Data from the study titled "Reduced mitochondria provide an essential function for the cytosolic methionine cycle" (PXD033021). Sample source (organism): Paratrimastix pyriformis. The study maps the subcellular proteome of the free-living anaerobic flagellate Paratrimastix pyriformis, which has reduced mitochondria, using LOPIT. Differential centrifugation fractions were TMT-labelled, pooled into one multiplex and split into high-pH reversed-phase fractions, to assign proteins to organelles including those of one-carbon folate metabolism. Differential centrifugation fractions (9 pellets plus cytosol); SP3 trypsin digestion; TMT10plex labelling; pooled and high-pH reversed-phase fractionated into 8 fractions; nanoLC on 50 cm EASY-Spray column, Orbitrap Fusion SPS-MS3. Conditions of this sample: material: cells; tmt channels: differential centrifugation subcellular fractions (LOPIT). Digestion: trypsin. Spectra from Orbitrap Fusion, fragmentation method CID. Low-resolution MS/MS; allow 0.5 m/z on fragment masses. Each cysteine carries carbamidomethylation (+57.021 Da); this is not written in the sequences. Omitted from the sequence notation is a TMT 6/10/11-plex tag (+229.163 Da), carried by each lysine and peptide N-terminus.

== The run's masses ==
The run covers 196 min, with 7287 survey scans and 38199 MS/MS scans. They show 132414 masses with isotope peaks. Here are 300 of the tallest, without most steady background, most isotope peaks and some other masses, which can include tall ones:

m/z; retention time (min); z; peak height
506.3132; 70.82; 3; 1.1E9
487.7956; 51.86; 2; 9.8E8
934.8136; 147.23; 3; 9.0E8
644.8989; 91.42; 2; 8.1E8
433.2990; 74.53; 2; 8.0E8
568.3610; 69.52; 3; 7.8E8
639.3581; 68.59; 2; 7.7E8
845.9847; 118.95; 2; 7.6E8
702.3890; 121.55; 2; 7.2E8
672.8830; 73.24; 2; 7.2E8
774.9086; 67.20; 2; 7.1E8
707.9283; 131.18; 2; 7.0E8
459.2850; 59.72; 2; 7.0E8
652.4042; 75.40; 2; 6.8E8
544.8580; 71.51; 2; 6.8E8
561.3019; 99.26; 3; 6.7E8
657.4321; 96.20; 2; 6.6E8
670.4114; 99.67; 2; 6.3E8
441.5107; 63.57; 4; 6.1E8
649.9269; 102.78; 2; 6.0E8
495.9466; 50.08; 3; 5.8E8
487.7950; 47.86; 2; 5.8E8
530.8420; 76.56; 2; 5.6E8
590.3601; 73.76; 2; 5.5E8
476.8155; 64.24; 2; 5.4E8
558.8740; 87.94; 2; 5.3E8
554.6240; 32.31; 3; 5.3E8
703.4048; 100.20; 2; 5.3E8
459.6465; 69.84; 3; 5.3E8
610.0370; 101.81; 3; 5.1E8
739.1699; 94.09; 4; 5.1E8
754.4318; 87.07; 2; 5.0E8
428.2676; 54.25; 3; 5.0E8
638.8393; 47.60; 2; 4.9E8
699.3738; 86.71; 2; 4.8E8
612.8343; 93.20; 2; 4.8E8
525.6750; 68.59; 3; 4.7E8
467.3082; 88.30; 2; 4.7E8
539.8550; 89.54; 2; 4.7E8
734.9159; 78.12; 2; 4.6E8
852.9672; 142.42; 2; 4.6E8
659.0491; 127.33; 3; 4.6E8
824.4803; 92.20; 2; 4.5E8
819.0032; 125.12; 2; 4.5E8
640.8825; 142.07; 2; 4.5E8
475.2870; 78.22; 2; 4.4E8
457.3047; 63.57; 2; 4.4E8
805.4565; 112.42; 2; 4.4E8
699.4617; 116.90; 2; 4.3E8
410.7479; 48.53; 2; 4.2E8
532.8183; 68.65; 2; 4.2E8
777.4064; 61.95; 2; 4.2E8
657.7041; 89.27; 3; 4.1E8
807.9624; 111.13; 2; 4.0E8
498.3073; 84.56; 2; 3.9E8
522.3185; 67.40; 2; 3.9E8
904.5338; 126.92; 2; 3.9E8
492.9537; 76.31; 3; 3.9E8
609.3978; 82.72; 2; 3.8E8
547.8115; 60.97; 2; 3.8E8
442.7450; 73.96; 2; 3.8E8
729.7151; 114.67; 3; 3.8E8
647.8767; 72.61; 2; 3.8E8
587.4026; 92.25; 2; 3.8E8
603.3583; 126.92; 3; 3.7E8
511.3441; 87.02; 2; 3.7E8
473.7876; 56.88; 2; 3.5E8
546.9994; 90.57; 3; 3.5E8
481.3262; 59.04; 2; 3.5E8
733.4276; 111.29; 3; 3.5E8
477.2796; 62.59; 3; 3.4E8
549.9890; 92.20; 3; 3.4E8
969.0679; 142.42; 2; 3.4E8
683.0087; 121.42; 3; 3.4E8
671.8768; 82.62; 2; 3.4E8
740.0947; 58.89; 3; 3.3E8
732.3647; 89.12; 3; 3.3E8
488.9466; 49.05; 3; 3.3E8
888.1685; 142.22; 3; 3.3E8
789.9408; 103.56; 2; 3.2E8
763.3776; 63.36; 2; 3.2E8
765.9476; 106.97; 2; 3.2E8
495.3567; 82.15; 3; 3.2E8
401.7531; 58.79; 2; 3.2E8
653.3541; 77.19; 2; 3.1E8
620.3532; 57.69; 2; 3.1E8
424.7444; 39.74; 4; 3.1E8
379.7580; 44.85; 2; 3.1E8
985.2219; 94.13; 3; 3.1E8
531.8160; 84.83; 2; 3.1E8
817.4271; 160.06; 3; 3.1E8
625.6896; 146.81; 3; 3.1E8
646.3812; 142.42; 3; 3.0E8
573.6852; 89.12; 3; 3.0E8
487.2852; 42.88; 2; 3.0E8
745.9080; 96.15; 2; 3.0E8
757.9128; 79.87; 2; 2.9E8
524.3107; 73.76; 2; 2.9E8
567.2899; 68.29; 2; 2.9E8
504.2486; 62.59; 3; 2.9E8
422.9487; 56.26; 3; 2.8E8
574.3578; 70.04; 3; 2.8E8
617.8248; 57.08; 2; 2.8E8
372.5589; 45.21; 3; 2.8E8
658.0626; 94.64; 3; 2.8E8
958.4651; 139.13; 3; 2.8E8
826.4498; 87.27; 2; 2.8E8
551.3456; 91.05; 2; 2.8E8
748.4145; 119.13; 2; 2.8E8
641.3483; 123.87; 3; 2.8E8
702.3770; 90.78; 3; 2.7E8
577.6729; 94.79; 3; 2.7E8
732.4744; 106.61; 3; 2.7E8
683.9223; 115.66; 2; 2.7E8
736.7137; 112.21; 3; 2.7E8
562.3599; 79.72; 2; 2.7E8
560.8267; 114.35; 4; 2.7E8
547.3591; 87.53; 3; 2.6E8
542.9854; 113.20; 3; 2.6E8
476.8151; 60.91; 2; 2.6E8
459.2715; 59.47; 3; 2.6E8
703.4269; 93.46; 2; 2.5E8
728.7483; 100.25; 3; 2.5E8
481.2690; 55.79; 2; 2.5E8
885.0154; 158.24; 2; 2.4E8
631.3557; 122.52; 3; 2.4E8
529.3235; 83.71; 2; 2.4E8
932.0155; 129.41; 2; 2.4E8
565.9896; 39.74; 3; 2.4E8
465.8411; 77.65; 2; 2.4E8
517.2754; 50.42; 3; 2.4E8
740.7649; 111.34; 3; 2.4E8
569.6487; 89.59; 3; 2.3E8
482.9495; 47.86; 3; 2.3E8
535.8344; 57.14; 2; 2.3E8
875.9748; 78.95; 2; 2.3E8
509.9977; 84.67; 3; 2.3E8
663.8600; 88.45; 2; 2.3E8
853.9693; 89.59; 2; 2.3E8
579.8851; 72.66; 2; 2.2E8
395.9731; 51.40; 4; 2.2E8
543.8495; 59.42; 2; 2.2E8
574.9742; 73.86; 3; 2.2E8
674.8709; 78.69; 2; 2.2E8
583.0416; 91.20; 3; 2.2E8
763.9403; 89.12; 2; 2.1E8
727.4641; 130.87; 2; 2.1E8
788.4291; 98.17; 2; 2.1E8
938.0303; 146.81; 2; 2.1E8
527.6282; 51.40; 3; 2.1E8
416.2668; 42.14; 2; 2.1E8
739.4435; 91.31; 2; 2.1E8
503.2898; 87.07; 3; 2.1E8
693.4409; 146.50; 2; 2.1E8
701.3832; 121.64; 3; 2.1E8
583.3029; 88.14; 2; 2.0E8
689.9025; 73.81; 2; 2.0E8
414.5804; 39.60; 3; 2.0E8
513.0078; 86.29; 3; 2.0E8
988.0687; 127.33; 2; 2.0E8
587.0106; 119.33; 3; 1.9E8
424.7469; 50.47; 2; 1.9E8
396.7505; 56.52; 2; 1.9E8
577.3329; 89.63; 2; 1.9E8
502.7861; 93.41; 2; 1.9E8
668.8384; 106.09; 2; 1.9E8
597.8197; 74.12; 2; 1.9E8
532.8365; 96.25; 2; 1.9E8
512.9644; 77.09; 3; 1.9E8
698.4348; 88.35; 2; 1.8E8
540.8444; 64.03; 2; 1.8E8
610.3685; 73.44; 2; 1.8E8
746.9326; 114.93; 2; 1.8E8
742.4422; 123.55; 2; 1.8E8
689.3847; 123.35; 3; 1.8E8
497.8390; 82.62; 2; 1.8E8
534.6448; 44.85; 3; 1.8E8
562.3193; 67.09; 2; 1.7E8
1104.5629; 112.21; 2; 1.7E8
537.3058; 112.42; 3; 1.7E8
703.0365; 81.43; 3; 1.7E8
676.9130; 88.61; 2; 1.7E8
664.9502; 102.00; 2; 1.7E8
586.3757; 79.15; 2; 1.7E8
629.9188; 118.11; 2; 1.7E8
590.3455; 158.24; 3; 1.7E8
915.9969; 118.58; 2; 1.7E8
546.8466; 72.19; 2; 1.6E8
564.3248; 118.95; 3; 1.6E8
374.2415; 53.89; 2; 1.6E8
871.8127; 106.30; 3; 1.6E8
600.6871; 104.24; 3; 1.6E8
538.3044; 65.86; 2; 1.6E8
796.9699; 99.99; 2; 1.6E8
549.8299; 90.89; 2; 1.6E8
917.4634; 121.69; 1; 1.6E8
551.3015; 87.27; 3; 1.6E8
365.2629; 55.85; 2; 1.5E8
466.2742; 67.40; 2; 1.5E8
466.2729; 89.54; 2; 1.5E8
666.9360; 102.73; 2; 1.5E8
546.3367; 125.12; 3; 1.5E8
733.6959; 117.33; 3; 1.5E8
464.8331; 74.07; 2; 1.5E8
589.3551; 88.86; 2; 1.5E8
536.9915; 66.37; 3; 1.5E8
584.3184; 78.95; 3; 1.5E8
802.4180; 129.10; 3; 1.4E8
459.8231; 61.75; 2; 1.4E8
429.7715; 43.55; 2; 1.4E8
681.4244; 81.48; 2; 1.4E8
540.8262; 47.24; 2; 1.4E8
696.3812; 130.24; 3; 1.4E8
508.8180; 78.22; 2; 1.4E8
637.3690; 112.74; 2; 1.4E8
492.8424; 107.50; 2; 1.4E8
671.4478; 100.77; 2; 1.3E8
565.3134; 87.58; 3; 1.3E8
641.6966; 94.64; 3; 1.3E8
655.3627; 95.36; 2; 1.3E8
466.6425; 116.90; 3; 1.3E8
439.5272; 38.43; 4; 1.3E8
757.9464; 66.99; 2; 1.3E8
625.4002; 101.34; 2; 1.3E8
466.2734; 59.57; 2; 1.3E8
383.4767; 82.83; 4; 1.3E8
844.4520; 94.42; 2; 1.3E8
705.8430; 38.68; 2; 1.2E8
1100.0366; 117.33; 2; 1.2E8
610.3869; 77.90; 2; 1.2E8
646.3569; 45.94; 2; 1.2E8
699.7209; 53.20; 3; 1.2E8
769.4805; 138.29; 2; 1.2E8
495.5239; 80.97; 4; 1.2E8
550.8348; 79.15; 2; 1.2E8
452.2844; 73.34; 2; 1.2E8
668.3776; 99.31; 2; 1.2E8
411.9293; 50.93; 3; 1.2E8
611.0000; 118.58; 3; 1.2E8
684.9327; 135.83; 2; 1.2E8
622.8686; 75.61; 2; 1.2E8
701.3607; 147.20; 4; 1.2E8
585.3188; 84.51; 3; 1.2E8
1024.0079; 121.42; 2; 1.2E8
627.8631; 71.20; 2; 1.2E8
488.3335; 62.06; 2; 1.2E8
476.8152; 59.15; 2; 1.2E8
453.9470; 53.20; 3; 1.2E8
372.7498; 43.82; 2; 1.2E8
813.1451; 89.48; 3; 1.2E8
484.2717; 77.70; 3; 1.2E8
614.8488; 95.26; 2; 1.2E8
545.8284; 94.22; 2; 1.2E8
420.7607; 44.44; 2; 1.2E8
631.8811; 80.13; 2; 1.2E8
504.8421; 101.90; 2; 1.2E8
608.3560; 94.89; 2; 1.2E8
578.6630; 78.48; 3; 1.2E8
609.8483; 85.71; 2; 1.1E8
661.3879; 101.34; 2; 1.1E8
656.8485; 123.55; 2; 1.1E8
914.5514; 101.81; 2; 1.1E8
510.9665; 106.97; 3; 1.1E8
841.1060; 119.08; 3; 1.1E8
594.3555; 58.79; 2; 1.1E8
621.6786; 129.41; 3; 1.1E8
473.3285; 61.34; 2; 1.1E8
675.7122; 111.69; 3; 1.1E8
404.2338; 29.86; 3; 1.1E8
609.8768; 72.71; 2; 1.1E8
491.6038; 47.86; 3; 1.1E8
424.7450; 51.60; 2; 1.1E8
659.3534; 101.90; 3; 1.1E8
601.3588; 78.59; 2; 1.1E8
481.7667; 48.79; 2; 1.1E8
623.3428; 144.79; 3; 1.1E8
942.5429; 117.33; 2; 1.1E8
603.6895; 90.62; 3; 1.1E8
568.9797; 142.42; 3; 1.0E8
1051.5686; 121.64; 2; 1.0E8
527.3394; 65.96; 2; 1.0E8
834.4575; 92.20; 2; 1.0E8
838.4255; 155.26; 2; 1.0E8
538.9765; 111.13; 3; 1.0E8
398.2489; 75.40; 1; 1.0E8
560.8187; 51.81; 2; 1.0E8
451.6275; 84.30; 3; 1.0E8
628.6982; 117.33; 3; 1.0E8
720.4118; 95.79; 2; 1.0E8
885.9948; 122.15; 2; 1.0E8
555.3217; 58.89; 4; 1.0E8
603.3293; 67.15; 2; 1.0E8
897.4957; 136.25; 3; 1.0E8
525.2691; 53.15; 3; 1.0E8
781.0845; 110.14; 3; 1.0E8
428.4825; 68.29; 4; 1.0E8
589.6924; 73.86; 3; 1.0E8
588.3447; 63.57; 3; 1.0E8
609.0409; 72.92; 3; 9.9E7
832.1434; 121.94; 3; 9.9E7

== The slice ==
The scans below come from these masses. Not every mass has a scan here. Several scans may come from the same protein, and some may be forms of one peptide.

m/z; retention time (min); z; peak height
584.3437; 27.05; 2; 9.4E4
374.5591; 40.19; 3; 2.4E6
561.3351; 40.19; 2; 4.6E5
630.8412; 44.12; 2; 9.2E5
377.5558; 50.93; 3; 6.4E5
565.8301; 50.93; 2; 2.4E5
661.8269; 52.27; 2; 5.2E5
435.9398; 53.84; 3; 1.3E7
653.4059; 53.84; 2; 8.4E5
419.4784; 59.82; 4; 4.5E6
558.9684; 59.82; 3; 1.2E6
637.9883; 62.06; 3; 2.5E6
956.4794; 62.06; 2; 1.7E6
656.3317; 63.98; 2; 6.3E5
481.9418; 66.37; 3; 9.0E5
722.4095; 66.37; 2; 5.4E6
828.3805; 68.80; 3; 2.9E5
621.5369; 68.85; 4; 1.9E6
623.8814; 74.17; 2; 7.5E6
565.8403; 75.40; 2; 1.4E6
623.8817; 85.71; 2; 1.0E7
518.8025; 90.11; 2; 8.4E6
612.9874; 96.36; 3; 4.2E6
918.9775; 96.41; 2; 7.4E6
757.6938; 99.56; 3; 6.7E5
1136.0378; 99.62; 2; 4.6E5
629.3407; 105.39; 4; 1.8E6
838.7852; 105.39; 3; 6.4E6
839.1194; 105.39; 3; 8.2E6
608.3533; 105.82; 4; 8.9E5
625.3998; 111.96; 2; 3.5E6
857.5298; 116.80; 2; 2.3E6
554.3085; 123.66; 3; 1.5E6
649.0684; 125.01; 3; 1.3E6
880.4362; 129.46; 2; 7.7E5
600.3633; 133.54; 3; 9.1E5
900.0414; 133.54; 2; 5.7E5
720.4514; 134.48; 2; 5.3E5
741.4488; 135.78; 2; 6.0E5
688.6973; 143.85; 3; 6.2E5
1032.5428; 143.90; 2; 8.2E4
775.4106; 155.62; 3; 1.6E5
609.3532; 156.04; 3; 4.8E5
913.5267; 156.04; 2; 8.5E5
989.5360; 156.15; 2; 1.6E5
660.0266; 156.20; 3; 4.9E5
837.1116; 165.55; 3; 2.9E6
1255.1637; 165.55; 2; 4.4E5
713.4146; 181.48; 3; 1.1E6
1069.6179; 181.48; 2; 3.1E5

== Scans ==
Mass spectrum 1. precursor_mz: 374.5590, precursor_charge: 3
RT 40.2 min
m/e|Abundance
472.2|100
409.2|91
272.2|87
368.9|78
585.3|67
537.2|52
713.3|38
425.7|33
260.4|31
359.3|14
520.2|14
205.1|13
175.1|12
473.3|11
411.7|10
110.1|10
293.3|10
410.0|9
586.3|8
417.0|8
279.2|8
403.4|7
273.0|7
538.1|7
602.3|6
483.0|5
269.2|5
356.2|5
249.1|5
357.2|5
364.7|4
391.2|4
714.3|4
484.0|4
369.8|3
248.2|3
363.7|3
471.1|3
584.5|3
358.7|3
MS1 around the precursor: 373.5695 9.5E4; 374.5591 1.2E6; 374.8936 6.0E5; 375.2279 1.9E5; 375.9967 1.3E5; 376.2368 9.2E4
Candidates:
  ELIQHPR, 0.99
Fragment ions:
110.1 imm. H
175.1 y(1)
205.1 y(3)++
269.2 y(4)++
272.2 y(2)
293.3 b(3)++
359.3 b(1)
368.9 precursor-H2O+++
391.2 y(3)-H2O
409.2 y(3)
410.0 y(3) iso1
417.0 b(5)-H2O++
425.7 b(5)++
472.2 b(2)
473.3 b(2) iso1
520.2 y(4)-NH3
537.2 y(4)
538.1 y(4) iso1
585.3 b(3)
586.3 b(3) iso1
713.3 b(4)
714.3 b(4) iso1

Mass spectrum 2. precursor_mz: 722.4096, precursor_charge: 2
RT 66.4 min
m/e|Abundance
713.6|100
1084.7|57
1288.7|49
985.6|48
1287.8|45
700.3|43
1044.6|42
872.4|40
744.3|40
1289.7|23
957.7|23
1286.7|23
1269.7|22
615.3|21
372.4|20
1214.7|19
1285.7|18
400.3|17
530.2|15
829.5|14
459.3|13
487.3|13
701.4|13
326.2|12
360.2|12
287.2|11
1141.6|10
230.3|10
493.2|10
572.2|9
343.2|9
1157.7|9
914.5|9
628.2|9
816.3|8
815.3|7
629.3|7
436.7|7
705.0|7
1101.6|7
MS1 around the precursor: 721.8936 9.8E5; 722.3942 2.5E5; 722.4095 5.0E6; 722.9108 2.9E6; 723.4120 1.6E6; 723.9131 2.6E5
Candidates:
  GLSQEQLVGQR, 0.99
Fragment ions:
287.2 b(1)
343.2 y(3)-NH3
360.2 y(3)
372.4 a(2)
400.3 b(2)
459.3 y(4) or a(3)
487.3 b(3)
572.2 y(5)
615.3 b(4)
700.3 y(6)
701.4 y(6) iso1
713.6 precursor-H2O++
744.3 b(5)
829.5 y(7)
872.4 b(6)
985.6 b(7)
1044.6 y(9)
1084.7 b(8)
1141.6 b(9)
1157.7 y(10)
1269.7 b(10)

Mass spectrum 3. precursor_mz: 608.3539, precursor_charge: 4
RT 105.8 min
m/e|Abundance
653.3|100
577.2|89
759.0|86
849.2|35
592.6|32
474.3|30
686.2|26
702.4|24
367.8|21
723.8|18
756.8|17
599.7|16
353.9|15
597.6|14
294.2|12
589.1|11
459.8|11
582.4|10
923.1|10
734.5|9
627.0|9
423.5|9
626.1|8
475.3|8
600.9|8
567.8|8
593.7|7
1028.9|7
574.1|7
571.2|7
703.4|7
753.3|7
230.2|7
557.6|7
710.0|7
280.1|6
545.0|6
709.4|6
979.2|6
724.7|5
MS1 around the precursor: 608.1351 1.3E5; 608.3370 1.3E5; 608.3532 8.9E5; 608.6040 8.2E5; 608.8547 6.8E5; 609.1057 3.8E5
Candidates:
  KFPSPPRPFTDLDVISR, 0.99
Fragment ions:
294.2 b(1)++
367.8 b(2)++
459.8 y(8)++ or b(4)++
474.3 y(4)
475.3 y(4) iso1
577.2 b(11)+++
589.1 y(5)
653.3 b(13)+++
686.2 b(14)+++
702.4 y(6)
703.4 y(6) iso1
723.8 b(15)+++
734.5 b(2)
756.8 y(13)++ or b(9)++
849.2 y(15)++
979.2 b(13)++
1028.9 b(14)++

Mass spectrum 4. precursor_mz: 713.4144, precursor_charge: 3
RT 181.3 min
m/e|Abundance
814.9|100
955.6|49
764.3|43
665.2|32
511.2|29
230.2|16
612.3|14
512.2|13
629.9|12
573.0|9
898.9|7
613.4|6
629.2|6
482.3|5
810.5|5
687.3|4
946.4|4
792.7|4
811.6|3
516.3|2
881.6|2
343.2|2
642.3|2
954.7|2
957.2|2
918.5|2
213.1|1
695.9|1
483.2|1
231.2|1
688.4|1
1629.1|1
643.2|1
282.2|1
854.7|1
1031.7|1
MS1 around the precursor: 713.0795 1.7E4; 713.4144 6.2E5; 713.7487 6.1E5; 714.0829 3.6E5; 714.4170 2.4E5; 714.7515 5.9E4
Candidates:
  AGDTISSGILLAVVTPALPN, 0.90
Fragment ions:
230.2 y(2)
343.2 y(3)
511.2 y(5)
512.2 y(5) iso1
516.3 b(9)++
573.0 b(10)++
612.3 y(6)
613.4 y(6) iso1
629.2 b(11)++
665.2 b(12)++
687.3 b(5)
688.4 b(5) iso1
764.3 b(14)++
810.5 y(8)
811.6 y(8) iso1
814.9 b(15)++
881.6 y(9)
898.9 b(17)++
918.5 b(8)

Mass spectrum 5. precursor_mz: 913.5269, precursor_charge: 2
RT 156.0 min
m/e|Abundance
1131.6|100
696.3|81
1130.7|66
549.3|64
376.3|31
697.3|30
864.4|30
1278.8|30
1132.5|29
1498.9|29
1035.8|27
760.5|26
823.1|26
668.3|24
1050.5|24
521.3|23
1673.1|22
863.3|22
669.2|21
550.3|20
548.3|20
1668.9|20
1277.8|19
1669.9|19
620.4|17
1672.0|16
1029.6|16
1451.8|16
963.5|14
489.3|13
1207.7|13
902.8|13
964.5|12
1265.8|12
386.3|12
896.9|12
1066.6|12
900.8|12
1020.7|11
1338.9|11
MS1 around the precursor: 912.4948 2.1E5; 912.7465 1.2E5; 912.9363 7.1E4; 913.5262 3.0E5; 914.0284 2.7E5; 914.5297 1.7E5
Candidates:
  VGYFPGLGWMLK, 0.99
Fragment ions:
376.3 y(1)
386.3 b(2)
489.3 y(2) or y(6)++
521.3 a(3)
549.3 b(3)
550.3 b(3) iso1
620.4 y(3)
696.3 b(4)
697.3 b(4) iso1
963.5 b(7)
1020.7 b(8)
1130.7 y(8)
1277.8 y(9)

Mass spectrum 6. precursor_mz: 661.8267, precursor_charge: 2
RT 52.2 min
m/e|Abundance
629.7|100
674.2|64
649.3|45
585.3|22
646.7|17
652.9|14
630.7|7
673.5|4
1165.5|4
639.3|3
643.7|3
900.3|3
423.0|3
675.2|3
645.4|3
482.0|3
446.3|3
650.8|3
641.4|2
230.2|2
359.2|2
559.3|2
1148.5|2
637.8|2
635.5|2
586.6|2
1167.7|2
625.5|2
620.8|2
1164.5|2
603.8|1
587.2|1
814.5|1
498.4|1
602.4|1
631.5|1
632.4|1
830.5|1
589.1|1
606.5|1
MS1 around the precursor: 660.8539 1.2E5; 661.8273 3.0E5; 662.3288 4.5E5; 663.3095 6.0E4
Candidates:
  SELDPETM[+15.9949]R, 0.98
Fragment ions:
423.0 y(3)
446.3 b(2)
559.3 b(3)
649.3 y(5)
652.9 precursor-H2O++
674.2 b(4)
675.2 b(4) iso1
900.3 b(6)
1148.5 b(8)

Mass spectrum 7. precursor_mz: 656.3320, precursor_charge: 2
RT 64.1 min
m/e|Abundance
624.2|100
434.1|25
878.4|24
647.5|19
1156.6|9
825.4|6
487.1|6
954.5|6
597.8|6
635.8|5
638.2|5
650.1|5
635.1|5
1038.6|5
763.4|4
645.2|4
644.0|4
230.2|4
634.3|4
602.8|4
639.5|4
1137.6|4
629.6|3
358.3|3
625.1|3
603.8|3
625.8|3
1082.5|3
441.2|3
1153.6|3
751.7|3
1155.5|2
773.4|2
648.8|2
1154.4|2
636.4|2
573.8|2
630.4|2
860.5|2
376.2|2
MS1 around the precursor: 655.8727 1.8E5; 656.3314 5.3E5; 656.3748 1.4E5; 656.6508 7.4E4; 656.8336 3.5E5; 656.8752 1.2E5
Candidates:
  QEYIDCVR, 0.99
Fragment ions:
358.3 b(1)
434.1 y(3)
487.1 b(2)
647.5 precursor-H2O++
650.1 b(3)
763.4 b(4)
825.4 y(6)
860.5 b(5)-H2O
878.4 b(5)
954.5 y(7)
1038.6 b(6)
1137.6 b(7)

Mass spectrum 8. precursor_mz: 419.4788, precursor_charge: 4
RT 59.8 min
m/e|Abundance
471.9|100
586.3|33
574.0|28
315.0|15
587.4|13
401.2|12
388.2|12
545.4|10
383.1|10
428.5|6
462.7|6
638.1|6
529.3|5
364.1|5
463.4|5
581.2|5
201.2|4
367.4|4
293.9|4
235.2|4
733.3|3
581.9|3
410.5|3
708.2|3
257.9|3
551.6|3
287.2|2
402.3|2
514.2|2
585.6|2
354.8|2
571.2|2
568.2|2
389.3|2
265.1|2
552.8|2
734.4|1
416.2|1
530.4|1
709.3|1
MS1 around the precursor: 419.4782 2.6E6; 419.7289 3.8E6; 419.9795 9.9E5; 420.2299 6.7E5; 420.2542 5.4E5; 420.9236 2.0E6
Candidates:
  GELGFPHHGLPER, 0.99
Fragment ions:
201.2 y(3)++
287.2 b(1)
315.0 y(8)+++
383.1 y(10)+++ or y(3)-H2O
388.2 a(2) or b(9)+++
401.2 y(3)
402.3 y(3) iso1
471.9 y(8)++
514.2 y(4)
529.3 b(3)
530.4 b(3) iso1
545.4 y(9)++
574.0 y(10)++
581.2 b(9)++
586.3 b(4)
587.4 b(4) iso1
638.1 b(10)++
708.2 y(6)
709.3 y(6) iso1
733.3 b(5)
734.4 b(5) iso1

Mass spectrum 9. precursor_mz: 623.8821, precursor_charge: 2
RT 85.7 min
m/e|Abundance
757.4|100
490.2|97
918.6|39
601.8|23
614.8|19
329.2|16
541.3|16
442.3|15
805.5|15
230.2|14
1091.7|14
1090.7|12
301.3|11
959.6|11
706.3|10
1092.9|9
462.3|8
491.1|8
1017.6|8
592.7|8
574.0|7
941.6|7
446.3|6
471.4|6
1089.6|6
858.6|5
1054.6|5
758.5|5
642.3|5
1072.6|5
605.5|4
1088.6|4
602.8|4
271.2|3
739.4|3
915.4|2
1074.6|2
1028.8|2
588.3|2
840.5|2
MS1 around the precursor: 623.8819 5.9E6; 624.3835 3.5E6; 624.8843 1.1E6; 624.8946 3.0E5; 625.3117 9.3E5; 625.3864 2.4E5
Candidates:
  VLVTDTTLR, 0.99
Fragment ions:
271.2 y(2)-NH3
301.3 a(1)
329.2 b(1)
442.3 b(2)
490.2 y(4)
491.1 y(4) iso1
541.3 b(3)
588.3 y(5)-NH3
614.8 precursor-H2O++
642.3 b(4)
706.3 y(6)
739.4 b(5)-H2O
757.4 b(5)
758.5 b(5) iso1
805.5 y(7)
840.5 b(6)-H2O
858.6 b(6)
918.6 y(8)
941.6 b(7)-H2O
959.6 b(7)
1054.6 b(8)-H2O
1072.6 b(8)

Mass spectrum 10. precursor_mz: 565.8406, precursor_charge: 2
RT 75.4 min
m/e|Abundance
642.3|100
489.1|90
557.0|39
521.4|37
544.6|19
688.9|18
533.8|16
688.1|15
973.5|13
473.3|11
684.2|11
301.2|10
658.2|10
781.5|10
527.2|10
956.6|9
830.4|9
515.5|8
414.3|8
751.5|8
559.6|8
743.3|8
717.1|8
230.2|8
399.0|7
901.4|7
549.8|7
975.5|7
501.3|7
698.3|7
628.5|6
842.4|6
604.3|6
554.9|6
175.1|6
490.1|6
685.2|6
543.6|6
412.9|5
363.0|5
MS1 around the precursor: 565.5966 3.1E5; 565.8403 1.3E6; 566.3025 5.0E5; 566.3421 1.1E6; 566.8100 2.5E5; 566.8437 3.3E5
Candidates: no reliable match

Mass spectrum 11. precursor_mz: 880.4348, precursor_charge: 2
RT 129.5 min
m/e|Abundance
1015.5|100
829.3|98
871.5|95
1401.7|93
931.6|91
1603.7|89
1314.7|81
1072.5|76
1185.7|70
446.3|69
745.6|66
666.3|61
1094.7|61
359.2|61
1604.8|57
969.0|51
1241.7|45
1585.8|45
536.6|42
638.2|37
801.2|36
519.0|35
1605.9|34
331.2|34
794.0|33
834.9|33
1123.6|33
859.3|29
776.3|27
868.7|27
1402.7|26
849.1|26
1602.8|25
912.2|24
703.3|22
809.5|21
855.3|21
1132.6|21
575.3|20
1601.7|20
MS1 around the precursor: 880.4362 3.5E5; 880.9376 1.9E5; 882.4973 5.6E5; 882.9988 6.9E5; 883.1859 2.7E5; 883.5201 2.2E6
Candidates:
  ECFYWGLESALR, 0.99
Fragment ions:
331.2 a(1)
359.2 y(3) or b(1)
446.3 y(4)
575.3 y(5)
638.2 a(3)
666.3 b(3)
745.6 y(7)
829.3 b(4)
871.5 precursor-H2O++
931.6 y(8)
1015.5 b(5)
1072.5 b(6)
1094.7 y(9)
1185.7 b(7)
1241.7 y(10)
1314.7 b(8)
1401.7 y(11)
1402.7 y(11) iso1
1585.8 b(11)

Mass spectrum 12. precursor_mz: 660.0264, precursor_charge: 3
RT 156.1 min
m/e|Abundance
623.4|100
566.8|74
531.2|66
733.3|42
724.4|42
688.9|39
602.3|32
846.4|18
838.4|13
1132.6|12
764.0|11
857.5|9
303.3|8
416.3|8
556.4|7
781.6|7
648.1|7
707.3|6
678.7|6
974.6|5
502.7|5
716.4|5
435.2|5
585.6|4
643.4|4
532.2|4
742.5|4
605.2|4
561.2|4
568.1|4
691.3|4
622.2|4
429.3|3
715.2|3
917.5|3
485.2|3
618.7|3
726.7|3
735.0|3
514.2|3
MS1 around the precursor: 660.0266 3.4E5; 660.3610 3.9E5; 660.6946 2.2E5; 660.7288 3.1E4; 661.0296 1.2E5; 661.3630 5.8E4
Candidates:
  AALASVDFGAIMADLQR, 0.99
Fragment ions:
303.3 y(2)
416.3 y(3)
485.2 b(3)
514.2 y(4)-NH3
531.2 y(4)
532.2 y(4) iso1
556.4 b(4)
561.2 y(10)++
566.8 b(10)++
602.3 y(5)
623.4 b(11)++
643.4 b(5)
688.9 b(12)++
724.4 b(13)++ or b(6)-H2O
733.3 y(6)
742.5 b(6)
838.4 b(15)++
846.4 y(7)
857.5 b(7)
917.5 y(8)
974.6 y(9)
1132.6 b(10)

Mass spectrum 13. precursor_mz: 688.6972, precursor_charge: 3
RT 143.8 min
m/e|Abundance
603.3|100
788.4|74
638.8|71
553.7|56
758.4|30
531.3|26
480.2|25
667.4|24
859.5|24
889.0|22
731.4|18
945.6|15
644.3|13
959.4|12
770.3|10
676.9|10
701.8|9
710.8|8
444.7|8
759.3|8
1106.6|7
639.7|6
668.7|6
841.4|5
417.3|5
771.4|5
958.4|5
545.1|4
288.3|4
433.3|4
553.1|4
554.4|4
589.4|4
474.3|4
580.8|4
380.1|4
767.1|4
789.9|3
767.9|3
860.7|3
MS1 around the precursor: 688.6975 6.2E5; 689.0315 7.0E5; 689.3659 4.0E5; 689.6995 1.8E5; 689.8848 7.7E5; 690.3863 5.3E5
Candidates:
  CAQGIEAFVAGSLNELR, 0.99
Fragment ions:
288.3 y(2)
417.3 y(3)
433.3 a(2)
480.2 y(9)++ or b(7)++
531.3 y(4)
553.7 b(8)++ or y(10)++
603.3 b(9)++
638.8 b(10)++
644.3 y(5)
667.4 b(11)++
701.8 b(12)-H2O++
710.8 b(12)++
731.4 y(6)
758.4 b(13)-H2O++
770.3 y(7)-H2O
788.4 y(7)
859.5 y(8)
889.0 b(15)++
945.6 b(16)++
958.4 y(9)
959.4 b(7)
1106.6 b(8)

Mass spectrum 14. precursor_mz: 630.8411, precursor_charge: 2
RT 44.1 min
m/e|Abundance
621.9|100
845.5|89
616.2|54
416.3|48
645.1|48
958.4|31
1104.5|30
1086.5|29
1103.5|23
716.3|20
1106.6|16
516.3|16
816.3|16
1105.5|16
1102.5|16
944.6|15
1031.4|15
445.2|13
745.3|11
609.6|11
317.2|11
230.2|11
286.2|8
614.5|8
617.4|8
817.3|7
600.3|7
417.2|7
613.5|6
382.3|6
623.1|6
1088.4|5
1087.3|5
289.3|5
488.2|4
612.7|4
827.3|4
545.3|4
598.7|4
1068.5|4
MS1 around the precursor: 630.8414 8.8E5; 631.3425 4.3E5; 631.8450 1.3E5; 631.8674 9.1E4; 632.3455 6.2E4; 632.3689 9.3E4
Candidates:
  SQAEAELQR, 0.99
Fragment ions:
286.2 y(2)-NH3
289.3 a(1)
317.2 b(1)
416.3 y(3)
445.2 b(2)
488.2 a(3)
516.3 b(3)
545.3 y(4)
616.2 y(5)
617.4 y(5) iso1
621.9 precursor-H2O++
645.1 b(4)
716.3 b(5)
745.3 y(6)
816.3 y(7)
817.3 y(7) iso1
827.3 b(6)-H2O
845.5 b(6)
944.6 y(8)
958.4 b(7)
1068.5 b(8)-H2O
1086.5 b(8)
1087.3 b(8) iso1

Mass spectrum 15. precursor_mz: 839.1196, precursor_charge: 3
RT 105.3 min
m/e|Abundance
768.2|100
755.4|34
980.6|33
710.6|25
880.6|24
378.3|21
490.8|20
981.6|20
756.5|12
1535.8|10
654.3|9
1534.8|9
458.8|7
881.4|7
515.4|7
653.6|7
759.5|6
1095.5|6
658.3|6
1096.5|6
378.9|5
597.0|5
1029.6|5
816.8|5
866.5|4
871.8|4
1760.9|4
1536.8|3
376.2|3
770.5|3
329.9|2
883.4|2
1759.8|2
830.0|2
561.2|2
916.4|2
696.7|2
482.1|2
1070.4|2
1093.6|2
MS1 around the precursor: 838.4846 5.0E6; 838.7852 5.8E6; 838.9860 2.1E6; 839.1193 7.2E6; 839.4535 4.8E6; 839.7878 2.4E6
Candidates:
  LDYASHIYNLDPQPPANK via the M+1 peak, 0.98
Fragment ions:
329.9 y(4)++
376.2 y(1)
378.3 y(5)++
458.8 b(6)++
490.8 y(7)++
515.4 b(7)++
561.2 y(3)
597.0 b(8)++
658.3 y(4)
710.6 b(10)++
755.4 y(5)
756.5 y(5) iso1
768.2 b(11)++
816.8 b(12)++
866.5 y(6)-NH3
880.6 b(13)++
883.4 y(6)
916.4 b(6)
980.6 y(7)
981.6 y(7) iso1
1029.6 b(7)
1070.4 b(17)++
1095.5 y(8)
1534.8 b(11)
1759.8 b(13)

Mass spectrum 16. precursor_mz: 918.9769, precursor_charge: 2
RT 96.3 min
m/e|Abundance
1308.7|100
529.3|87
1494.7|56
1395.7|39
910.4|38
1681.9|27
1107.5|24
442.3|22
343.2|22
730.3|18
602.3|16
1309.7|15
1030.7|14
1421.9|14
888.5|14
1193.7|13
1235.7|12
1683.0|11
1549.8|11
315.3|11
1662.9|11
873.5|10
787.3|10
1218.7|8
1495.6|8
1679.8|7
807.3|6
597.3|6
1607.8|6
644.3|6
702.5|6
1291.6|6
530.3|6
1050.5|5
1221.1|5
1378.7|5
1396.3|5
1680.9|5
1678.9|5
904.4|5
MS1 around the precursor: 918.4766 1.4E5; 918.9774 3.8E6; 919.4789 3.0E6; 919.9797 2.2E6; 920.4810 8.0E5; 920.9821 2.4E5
Candidates:
  IVCQGENYDLQLR, 0.99
Fragment ions:
315.3 a(1)
343.2 b(1)
442.3 b(2)
529.3 y(4)
530.3 y(4) iso1
602.3 b(3)
644.3 y(5)
702.5 a(4)
730.3 b(4)
787.3 b(5)
807.3 y(6)
888.5 a(6)
904.4 y(7)-NH3
910.4 precursor-H2O++
1030.7 b(7)
1050.5 y(8)
1107.5 y(9)
1193.7 b(8)
1218.7 y(10)-NH3
1235.7 y(10)
1291.6 b(9)-NH3
1308.7 b(9)
1309.7 b(9) iso1
1378.7 y(11)-NH3
1395.7 y(11)
1421.9 b(10)
1494.7 y(12)
1495.6 y(12) iso1
1549.8 b(11)
1662.9 b(12)

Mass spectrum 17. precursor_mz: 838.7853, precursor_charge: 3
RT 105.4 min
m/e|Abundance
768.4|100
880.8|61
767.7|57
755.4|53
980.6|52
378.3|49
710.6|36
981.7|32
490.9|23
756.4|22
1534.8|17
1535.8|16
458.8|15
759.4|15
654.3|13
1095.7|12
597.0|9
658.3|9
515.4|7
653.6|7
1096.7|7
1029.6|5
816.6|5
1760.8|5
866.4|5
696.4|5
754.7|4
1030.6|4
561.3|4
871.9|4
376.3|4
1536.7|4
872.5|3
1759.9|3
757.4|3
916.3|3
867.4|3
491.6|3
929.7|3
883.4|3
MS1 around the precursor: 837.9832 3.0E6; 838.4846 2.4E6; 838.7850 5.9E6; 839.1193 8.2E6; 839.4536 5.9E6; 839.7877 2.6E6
Candidates:
  LDYASHIYNLDPQPPANK, 0.99
Fragment ions:
376.3 y(1)
378.3 y(5)++
458.8 b(6)++
490.9 y(7)++
515.4 b(7)++
561.3 y(3)
597.0 b(8)++
658.3 y(4)
710.6 b(10)++
755.4 y(5)
756.4 y(5) iso1
768.4 b(11)++
816.6 b(12)++
880.8 b(13)++
883.4 y(6)
980.6 y(7)
981.7 y(7) iso1
1029.6 b(7)
1030.6 b(7) iso1
1095.7 y(8)
1096.7 y(8) iso1
1534.8 b(11)
1535.8 b(11) iso1
1759.9 b(13)

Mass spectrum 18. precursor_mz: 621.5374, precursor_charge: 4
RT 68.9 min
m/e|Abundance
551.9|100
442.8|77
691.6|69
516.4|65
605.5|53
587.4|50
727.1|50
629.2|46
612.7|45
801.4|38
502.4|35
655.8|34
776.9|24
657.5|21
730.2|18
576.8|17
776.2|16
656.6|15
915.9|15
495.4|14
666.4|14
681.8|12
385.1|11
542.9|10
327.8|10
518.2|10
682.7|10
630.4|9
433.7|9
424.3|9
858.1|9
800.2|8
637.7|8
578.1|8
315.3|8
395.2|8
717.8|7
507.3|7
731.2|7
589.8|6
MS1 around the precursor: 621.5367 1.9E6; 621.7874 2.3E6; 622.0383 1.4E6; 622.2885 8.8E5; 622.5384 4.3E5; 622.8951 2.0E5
Candidates:
  GHTEDDFAATGYGMATPHGYR, 0.99
Fragment ions:
315.3 y(5)++
327.8 b(4)++
385.1 b(5)++ or y(10)+++
395.2 y(3)
424.3 b(2)
442.8 b(6)++
495.4 y(9)++
516.4 b(7)++
551.9 b(8)++
576.8 y(10)++
587.4 b(9)++
605.5 y(11)++
629.2 y(5)
630.4 y(5) iso1
637.7 b(10)++
655.8 y(12)++
666.4 b(11)++
691.6 y(13)++
717.8 y(14)-H2O++
727.1 y(14)++
730.2 y(6)
731.2 y(6) iso1
776.2 b(13)++
800.2 y(15)++
801.4 y(7)
858.1 y(16)++

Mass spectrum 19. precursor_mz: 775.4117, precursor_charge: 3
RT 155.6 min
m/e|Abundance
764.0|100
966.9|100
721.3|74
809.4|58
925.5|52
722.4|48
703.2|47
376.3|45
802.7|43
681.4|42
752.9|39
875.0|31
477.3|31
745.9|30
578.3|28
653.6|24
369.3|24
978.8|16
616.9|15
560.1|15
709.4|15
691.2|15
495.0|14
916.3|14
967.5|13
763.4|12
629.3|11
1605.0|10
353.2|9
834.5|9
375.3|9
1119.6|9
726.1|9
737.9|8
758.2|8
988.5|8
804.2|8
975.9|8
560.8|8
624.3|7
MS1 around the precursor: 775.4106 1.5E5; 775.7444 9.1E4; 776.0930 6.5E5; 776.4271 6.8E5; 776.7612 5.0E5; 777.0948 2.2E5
Candidates:
  VVSNPFDMLEELPSPAPPR, 0.90
Fragment ions:
369.3 y(3)
495.0 b(7)++
560.8 b(8)++
616.9 b(9)++
624.3 y(6)
629.3 b(4)
681.4 b(10)++
709.4 b(5)-NH3
721.3 y(7)
726.1 y(13)++ or b(5)
745.9 b(11)++
802.7 b(12)++
834.5 y(8)
978.8 b(16)++
988.5 b(7)
1119.6 b(8)

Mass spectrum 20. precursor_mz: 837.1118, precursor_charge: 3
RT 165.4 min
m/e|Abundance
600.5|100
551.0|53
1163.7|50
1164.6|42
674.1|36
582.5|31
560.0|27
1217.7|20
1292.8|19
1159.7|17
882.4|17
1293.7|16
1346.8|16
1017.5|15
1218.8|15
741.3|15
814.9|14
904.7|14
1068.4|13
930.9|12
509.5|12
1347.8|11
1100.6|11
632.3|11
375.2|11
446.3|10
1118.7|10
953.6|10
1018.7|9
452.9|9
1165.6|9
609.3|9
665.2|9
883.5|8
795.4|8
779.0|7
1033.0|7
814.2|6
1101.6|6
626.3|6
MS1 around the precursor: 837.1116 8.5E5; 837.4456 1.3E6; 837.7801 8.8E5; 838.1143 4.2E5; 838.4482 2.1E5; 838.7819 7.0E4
Candidates:
  DPAIDYLTVEPLASYWATVR, 0.99
Fragment ions:
375.2 y(3)
446.3 y(4)
452.9 b(6)++
509.5 b(7)++
560.0 b(8)++
582.5 y(10)++
626.3 b(4)
632.3 y(5)
674.1 b(10)++
741.3 b(5)
779.0 b(12)++
795.4 y(6)
814.9 b(13)++
882.4 y(7)
883.5 y(7) iso1
953.6 y(8)
1017.5 b(7)
1018.7 b(7) iso1
1068.4 b(17)++
1100.6 b(8)-H2O
1101.6 b(8)-H2O iso1
1118.7 b(8) or b(18)++
1163.7 y(10)
1164.6 y(10) iso1
1217.7 b(9)
1218.8 b(9) iso1
1292.8 y(11)
1293.7 y(11) iso1
1346.8 b(10)
1347.8 b(10) iso1

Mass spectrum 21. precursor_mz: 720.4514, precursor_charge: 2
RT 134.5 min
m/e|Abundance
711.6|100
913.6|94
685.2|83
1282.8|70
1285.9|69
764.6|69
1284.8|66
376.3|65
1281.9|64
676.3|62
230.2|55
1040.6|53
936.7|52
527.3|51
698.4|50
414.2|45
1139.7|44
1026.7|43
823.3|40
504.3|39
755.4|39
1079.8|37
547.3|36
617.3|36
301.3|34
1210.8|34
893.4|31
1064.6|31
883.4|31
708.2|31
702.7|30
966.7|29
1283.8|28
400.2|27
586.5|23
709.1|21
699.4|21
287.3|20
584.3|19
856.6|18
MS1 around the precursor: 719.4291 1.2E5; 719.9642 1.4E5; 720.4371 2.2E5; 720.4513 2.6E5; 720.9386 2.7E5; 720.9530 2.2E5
Candidates:
  ALLGTPALLWR, 0.99
Fragment ions:
301.3 b(1)
414.2 b(2)
527.3 b(3)
584.3 b(4)
711.6 precursor-H2O++
755.4 y(6)
856.6 y(7)
913.6 y(8)
966.7 b(8)
1026.7 y(9)
1079.8 b(9)
1139.7 y(10)

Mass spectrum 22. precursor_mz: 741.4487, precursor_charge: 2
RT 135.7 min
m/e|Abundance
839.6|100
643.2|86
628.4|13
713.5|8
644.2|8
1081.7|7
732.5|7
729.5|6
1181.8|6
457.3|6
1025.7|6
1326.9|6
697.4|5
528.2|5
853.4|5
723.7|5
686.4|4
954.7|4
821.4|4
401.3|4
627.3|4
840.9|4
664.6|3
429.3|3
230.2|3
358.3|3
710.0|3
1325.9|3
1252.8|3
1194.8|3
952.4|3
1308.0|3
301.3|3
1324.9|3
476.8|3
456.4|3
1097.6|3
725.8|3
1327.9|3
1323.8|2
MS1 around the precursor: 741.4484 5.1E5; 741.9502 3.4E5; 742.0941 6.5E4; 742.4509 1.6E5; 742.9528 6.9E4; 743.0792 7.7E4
Candidates:
  AGVADPLVELLR, 0.99
Fragment ions:
301.3 b(1)
358.3 b(2)
401.3 y(3)
429.3 a(3)
457.3 b(3)
528.2 b(4)
643.2 b(5)
644.2 b(5) iso1
732.5 precursor-H2O++
821.4 y(7)-H2O
839.6 y(7)
853.4 b(7)
952.4 b(8)
954.7 y(8)
1025.7 y(9)
1081.7 b(9)
1181.8 y(11)
1194.8 b(10)
1308.0 b(11)

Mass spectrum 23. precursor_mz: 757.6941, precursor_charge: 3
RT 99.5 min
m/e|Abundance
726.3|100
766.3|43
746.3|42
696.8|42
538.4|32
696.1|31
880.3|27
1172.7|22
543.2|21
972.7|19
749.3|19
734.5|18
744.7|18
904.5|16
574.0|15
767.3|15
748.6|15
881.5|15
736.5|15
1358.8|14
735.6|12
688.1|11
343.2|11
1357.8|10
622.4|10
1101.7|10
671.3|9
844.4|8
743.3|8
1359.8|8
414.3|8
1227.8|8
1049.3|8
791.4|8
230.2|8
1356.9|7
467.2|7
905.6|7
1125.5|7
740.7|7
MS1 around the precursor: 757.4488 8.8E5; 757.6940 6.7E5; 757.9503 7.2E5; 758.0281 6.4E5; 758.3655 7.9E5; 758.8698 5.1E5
Candidates:
  NYNIGLNGANMNPSDYER, 0.90
Fragment ions:
467.2 y(3)
538.4 b(8)++
574.0 b(9)++
696.8 b(11)++
734.5 b(4)
740.7 y(13)++
744.7 b(12)-H2O++
749.3 y(6)-NH3
766.3 y(6)
767.3 y(6) iso1
791.4 b(5)
880.3 y(7)
881.5 y(7) iso1
904.5 b(6)
905.6 b(6) iso1
1049.3 b(17)++
1125.5 y(9)

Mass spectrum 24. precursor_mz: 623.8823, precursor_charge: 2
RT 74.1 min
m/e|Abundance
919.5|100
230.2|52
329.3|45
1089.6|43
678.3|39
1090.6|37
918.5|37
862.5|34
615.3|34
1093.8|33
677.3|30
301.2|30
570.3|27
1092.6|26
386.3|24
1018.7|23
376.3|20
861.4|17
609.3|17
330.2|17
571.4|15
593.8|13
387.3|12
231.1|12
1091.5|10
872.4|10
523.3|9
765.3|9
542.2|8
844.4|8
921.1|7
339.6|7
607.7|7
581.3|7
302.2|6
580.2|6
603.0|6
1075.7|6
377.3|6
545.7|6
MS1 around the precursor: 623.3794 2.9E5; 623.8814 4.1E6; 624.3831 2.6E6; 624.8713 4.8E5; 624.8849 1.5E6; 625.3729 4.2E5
Candidates:
  VGPSPGFK, 0.99
Fragment ions:
301.2 a(1)
329.3 b(1)
376.3 y(1)
377.3 y(1) iso1
386.3 b(2)
523.3 y(2)
542.2 a(4)
570.3 b(4)
580.2 y(3)
615.3 precursor-H2O++
677.3 y(4)
844.4 y(6)-NH3
861.4 y(6)
918.5 y(7)

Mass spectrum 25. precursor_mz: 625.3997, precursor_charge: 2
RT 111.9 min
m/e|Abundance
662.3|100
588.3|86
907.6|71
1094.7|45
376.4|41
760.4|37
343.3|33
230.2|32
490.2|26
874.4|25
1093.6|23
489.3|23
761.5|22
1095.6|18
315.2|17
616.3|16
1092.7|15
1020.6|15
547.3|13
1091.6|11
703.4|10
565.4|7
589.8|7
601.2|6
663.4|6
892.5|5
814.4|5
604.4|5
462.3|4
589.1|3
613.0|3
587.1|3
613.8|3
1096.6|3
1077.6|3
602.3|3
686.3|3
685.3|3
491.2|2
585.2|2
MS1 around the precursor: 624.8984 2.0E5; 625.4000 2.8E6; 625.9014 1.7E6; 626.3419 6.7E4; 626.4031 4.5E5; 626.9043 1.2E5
Candidates:
  LFGDVIK, 0.99
Fragment ions:
315.2 a(1)
343.3 b(1)
376.4 y(1)
462.3 a(2)
489.3 y(2)
490.2 b(2)
491.2 b(2) iso1
547.3 b(3)
588.3 y(3)
616.3 precursor-H2O++
662.3 b(4)
663.4 b(4) iso1
685.3 y(4)-H2O
703.4 y(4)
760.4 y(5)
761.5 y(5) iso1
874.4 b(6)
907.6 y(6)

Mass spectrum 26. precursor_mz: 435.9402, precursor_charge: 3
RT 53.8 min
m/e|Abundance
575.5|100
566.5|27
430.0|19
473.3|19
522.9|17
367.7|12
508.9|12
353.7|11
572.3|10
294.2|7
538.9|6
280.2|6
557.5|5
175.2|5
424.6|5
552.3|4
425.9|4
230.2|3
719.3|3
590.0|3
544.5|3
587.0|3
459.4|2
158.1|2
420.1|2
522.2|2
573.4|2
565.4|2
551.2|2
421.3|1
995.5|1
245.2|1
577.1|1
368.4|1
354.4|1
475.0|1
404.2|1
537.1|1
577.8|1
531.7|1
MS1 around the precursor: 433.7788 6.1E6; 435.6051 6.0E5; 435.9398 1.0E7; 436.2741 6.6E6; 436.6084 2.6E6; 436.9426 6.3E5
Candidates:
  KFPNVSR, 0.99
Fragment ions:
158.1 y(1)-NH3
175.2 y(1)
294.2 b(1)++
367.7 b(2)++
430.0 precursor-H2O+++
473.3 b(4)++
522.9 b(5)++
557.5 b(6)-H2O++
566.5 b(6)++
572.3 y(5)
573.4 y(5) iso1
719.3 y(6)

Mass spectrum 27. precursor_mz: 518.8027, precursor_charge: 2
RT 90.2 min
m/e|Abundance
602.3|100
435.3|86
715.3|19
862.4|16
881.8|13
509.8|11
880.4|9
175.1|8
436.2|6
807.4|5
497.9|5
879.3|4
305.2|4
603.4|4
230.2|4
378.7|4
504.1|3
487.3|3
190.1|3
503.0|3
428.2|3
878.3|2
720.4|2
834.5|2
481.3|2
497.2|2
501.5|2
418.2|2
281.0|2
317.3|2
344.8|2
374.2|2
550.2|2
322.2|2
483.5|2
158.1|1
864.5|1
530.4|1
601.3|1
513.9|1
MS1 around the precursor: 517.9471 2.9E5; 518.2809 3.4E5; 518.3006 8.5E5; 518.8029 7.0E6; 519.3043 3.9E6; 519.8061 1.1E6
Candidates:
  SGIDIFR, 0.99
Fragment ions:
175.1 y(1)
305.2 y(2)-NH3
374.2 b(2)
435.3 y(3)
436.2 y(3) iso1
487.3 b(3)
509.8 precursor-H2O++
602.3 b(4)
603.4 b(4) iso1
715.3 b(5)
720.4 y(6)
834.5 a(6)
862.4 b(6)

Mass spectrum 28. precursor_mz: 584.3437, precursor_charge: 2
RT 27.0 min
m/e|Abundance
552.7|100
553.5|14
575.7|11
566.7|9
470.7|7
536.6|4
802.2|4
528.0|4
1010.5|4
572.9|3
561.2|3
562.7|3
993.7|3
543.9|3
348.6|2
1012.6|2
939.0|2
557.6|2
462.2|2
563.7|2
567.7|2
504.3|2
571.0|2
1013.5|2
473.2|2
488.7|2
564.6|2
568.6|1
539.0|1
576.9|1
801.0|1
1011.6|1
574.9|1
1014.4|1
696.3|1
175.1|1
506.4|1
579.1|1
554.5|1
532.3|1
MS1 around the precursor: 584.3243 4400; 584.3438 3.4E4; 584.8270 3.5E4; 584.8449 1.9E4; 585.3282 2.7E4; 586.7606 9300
Candidates:
  HTQVVQAR, 0.40
Fragment ions:
993.7 b(7)

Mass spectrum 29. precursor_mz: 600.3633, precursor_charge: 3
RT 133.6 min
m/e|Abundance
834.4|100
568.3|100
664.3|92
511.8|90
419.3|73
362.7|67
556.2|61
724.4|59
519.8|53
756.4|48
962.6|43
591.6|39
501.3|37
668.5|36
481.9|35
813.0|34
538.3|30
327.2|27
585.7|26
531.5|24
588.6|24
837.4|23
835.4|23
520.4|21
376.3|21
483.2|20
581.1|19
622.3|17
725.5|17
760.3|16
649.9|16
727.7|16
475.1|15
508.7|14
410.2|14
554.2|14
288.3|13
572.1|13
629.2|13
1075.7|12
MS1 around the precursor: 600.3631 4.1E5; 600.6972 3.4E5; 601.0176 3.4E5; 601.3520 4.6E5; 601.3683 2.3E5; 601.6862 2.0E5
Candidates:
  VVQPALQGIYNVLR, 0.99
Fragment ions:
288.3 y(2)
327.2 b(4)++
410.2 b(2)-H2O
481.9 y(8)++
483.2 b(7)++ or y(4)-H2O
501.3 y(4)
511.8 b(8)++
538.3 y(9)++
556.2 b(3)
568.3 b(9)++
622.3 y(11)++
649.9 b(10)++
664.3 y(5)
724.4 b(5)
725.5 b(5) iso1
756.4 b(12)++
760.3 y(6)-NH3
813.0 b(13)++
834.4 y(7)
835.4 y(7) iso1
837.4 b(6)
962.6 y(8)
1075.7 y(9)

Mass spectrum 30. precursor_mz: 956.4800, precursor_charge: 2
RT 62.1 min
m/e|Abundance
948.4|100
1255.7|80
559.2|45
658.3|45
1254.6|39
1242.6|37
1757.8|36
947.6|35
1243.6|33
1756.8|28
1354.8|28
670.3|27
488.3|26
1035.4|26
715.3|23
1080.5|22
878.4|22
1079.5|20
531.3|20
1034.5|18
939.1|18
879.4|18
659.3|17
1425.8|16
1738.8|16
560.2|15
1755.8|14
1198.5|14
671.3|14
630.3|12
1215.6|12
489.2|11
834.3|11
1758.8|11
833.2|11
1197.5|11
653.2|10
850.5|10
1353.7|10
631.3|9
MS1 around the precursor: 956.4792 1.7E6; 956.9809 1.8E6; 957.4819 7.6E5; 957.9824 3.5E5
Candidates:
  GSNAVGYSNYPNNAVR, 0.99
Fragment ions:
488.3 b(3)
489.2 b(3) iso1
531.3 a(4)
559.2 b(4)
560.2 b(4) iso1
630.3 a(5)
653.2 y(6)-NH3
658.3 b(5)
659.3 b(5) iso1
670.3 y(6)
671.3 y(6) iso1
715.3 b(6)
833.2 y(7)
850.5 a(7)
878.4 b(7)
947.6 precursor-H2O++
1034.5 y(9)
1079.5 b(9)
1197.5 y(10)
1242.6 b(10)
1243.6 b(10) iso1
1254.6 y(11)
1353.7 y(12)
1425.8 a(12)

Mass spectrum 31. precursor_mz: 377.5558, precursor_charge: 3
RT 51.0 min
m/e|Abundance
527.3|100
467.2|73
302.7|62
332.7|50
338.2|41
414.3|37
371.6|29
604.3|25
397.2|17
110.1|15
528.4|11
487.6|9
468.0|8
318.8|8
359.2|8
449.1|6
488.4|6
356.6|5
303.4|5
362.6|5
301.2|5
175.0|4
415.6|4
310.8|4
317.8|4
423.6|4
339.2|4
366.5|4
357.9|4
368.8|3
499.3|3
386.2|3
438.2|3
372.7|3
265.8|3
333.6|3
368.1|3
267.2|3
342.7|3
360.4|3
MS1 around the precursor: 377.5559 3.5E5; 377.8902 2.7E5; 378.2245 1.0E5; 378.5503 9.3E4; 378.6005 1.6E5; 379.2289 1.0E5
Candidates:
  ALLHEYR, 0.99
Fragment ions:
110.1 imm. H
175.0 y(1)
301.2 b(1)
302.7 y(4)++
332.7 b(4)++
338.2 y(2)
359.2 y(5)++
371.6 precursor-H2O+++
386.2 a(2)
397.2 b(5)++
414.3 b(2)
449.1 y(3)-H2O
467.2 y(3)
468.0 y(3) iso1
499.3 a(3)
527.3 b(3)
528.4 b(3) iso1
604.3 y(4)

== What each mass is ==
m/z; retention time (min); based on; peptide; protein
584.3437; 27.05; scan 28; HTQVVQAR (only a guess); Flagellar-associated protein (A0ABQ8ULV6), if the peptide is right
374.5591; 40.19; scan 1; ELIQHPR; alpha-1,3-mannosyl-glycoprotein 2-beta-N-acetylglucosaminyltransferase (A0ABQ8UE42)
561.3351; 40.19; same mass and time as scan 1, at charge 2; ELIQHPR; alpha-1,3-mannosyl-glycoprotein 2-beta-N-acetylglucosaminyltransferase (A0ABQ8UE42)
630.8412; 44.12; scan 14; SQAEAELQR; Flagellar-associated protein (A0ABQ8ULV6)
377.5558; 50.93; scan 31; ALLHEYR; Uncharacterized protein (A0ABQ8V1M0)
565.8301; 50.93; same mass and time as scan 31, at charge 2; ALLHEYR; Uncharacterized protein (A0ABQ8V1M0)
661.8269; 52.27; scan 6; SELDPETM[+15.9949]R; acetyl-CoA carboxytransferase (A0ABQ8UHD7)
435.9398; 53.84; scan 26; KFPNVSR; RNA polymerase (A0ABQ8UP68)
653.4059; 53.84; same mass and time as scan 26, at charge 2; KFPNVSR; RNA polymerase (A0ABQ8UP68)
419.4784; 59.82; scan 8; GELGFPHHGLPER; acetyl-CoA carboxytransferase (A0ABQ8UHD7)
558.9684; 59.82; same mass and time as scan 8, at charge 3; GELGFPHHGLPER; acetyl-CoA carboxytransferase (A0ABQ8UHD7)
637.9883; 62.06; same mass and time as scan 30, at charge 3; GSNAVGYSNYPNNAVR; acetyl-CoA carboxytransferase (A0ABQ8UHD7)
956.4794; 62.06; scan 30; GSNAVGYSNYPNNAVR; acetyl-CoA carboxytransferase (A0ABQ8UHD7)
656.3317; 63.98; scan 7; QEYIDCVR; Uncharacterized protein (A0ABQ8V1M0)
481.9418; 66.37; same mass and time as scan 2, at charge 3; GLSQEQLVGQR; acetyl-CoA carboxytransferase (A0ABQ8UHD7)
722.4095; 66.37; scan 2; GLSQEQLVGQR; acetyl-CoA carboxytransferase (A0ABQ8UHD7)
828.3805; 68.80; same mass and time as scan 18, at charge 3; GHTEDDFAATGYGMATPHGYR; acetyl-CoA carboxytransferase (A0ABQ8UHD7)
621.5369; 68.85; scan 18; GHTEDDFAATGYGMATPHGYR; acetyl-CoA carboxytransferase (A0ABQ8UHD7)
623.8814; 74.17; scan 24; VGPSPGFK; alpha-1,3-mannosyl-glycoprotein 2-beta-N-acetylglucosaminyltransferase (A0ABQ8UE42)
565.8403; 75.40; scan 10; unknown; -
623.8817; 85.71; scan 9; VLVTDTTLR; acetyl-CoA carboxytransferase (A0ABQ8UHD7)
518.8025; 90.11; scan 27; SGIDIFR; acetyl-CoA carboxytransferase (A0ABQ8UHD7)
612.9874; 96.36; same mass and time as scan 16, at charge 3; IVCQGENYDLQLR; RNA polymerase (A0ABQ8UP68)
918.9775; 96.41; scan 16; IVCQGENYDLQLR; RNA polymerase (A0ABQ8UP68)
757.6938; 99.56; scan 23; NYNIGLNGANMNPSDYER; alpha-1,3-mannosyl-glycoprotein 2-beta-N-acetylglucosaminyltransferase (A0ABQ8UE42)
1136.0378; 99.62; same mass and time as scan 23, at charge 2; NYNIGLNGANMNPSDYER; alpha-1,3-mannosyl-glycoprotein 2-beta-N-acetylglucosaminyltransferase (A0ABQ8UE42)
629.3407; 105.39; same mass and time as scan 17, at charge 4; LDYASHIYNLDPQPPANK; RNA polymerase (A0ABQ8UP68)
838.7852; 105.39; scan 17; LDYASHIYNLDPQPPANK; RNA polymerase (A0ABQ8UP68)
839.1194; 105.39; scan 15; LDYASHIYNLDPQPPANK via the M+1 peak; RNA polymerase (A0ABQ8UP68)
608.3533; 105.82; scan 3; KFPSPPRPFTDLDVISR; acetyl-CoA carboxytransferase (A0ABQ8UHD7)
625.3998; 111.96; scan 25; LFGDVIK; acetyl-CoA carboxytransferase (A0ABQ8UHD7)
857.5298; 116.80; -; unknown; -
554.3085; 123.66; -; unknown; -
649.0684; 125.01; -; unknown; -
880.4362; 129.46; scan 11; ECFYWGLESALR; Importin subunit alpha-1a (A0ABQ8UVE2)
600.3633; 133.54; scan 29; VVQPALQGIYNVLR; Importin subunit alpha-1a (A0ABQ8UVE2)
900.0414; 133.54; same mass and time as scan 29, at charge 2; VVQPALQGIYNVLR; Importin subunit alpha-1a (A0ABQ8UVE2)
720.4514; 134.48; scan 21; ALLGTPALLWR; Uncharacterized protein (A0ABQ8V1M0)
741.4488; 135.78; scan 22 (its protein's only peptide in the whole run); AGVADPLVELLR; Uncharacterized protein (A0ABQ8UVI3) (rests on one peptide)
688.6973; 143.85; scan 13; CAQGIEAFVAGSLNELR; acetyl-CoA carboxytransferase (A0ABQ8UHD7)
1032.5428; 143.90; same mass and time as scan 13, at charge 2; CAQGIEAFVAGSLNELR; acetyl-CoA carboxytransferase (A0ABQ8UHD7)
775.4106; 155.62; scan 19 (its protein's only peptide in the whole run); VVSNPFDMLEELPSPAPPR; Uncharacterized protein (A0ABQ8UH90) (rests on one peptide)
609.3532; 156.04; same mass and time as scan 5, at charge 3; VGYFPGLGWMLK; alpha-1,3-mannosyl-glycoprotein 2-beta-N-acetylglucosaminyltransferase (A0ABQ8UE42)
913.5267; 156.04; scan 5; VGYFPGLGWMLK; alpha-1,3-mannosyl-glycoprotein 2-beta-N-acetylglucosaminyltransferase (A0ABQ8UE42)
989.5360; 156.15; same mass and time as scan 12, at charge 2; AALASVDFGAIMADLQR; acetyl-CoA carboxytransferase (A0ABQ8UHD7)
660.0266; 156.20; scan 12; AALASVDFGAIMADLQR; acetyl-CoA carboxytransferase (A0ABQ8UHD7)
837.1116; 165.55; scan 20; DPAIDYLTVEPLASYWATVR; acetyl-CoA carboxytransferase (A0ABQ8UHD7)
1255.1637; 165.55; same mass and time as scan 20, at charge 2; DPAIDYLTVEPLASYWATVR; acetyl-CoA carboxytransferase (A0ABQ8UHD7)
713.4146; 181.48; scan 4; AGDTISSGILLAVVTPALPN; acetyl-CoA carboxytransferase (A0ABQ8UHD7)
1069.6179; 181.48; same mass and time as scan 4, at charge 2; AGDTISSGILLAVVTPALPN; acetyl-CoA carboxytransferase (A0ABQ8UHD7)

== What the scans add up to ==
- Scans 1, 5, 23 and 24: 4 peptides of alpha-1,3-mannosyl-glycoprotein 2-beta-N-acetylglucosaminyltransferase (PAPYR_8739, A0ABQ8UE42). These scans cover residues 184-190, 277-288, 327-344 and 486-493 of its 588 residues.
- Scans 2, 3, 4, 6, 8, 9, 12, 13, 18, 20, 25, 27 and 30: 13 peptides of acetyl-CoA carboxytransferase (PAPYR_5624, A0ABQ8UHD7). These scans cover residues 377-397, 555-582, 695-703, 790-805, 814-820, 968-987, 1043-1049, 1091-1103, 1119-1152, 1198-1206 and 1326-1345 of its 1345 residues.
- Scans 7, 21 and 31: 3 peptides of Uncharacterized protein (PAPYR_205, A0ABQ8V1M0). These scans cover residues 1027-1034, 2557-2563 and 3477-3487 of its 5177 residues.
- Scans 11 and 29: 2 peptides of Importin subunit alpha-1a (PAPYR_1830, A0ABQ8UVE2). These scans cover residues 56-67 and 1432-1445 of its 1525 residues.
- Scans 15, 16, 17 and 26: 3 peptides of RNA polymerase (PAPYR_3626, A0ABQ8UP68). These scans cover residues 101-138 of its 216 residues.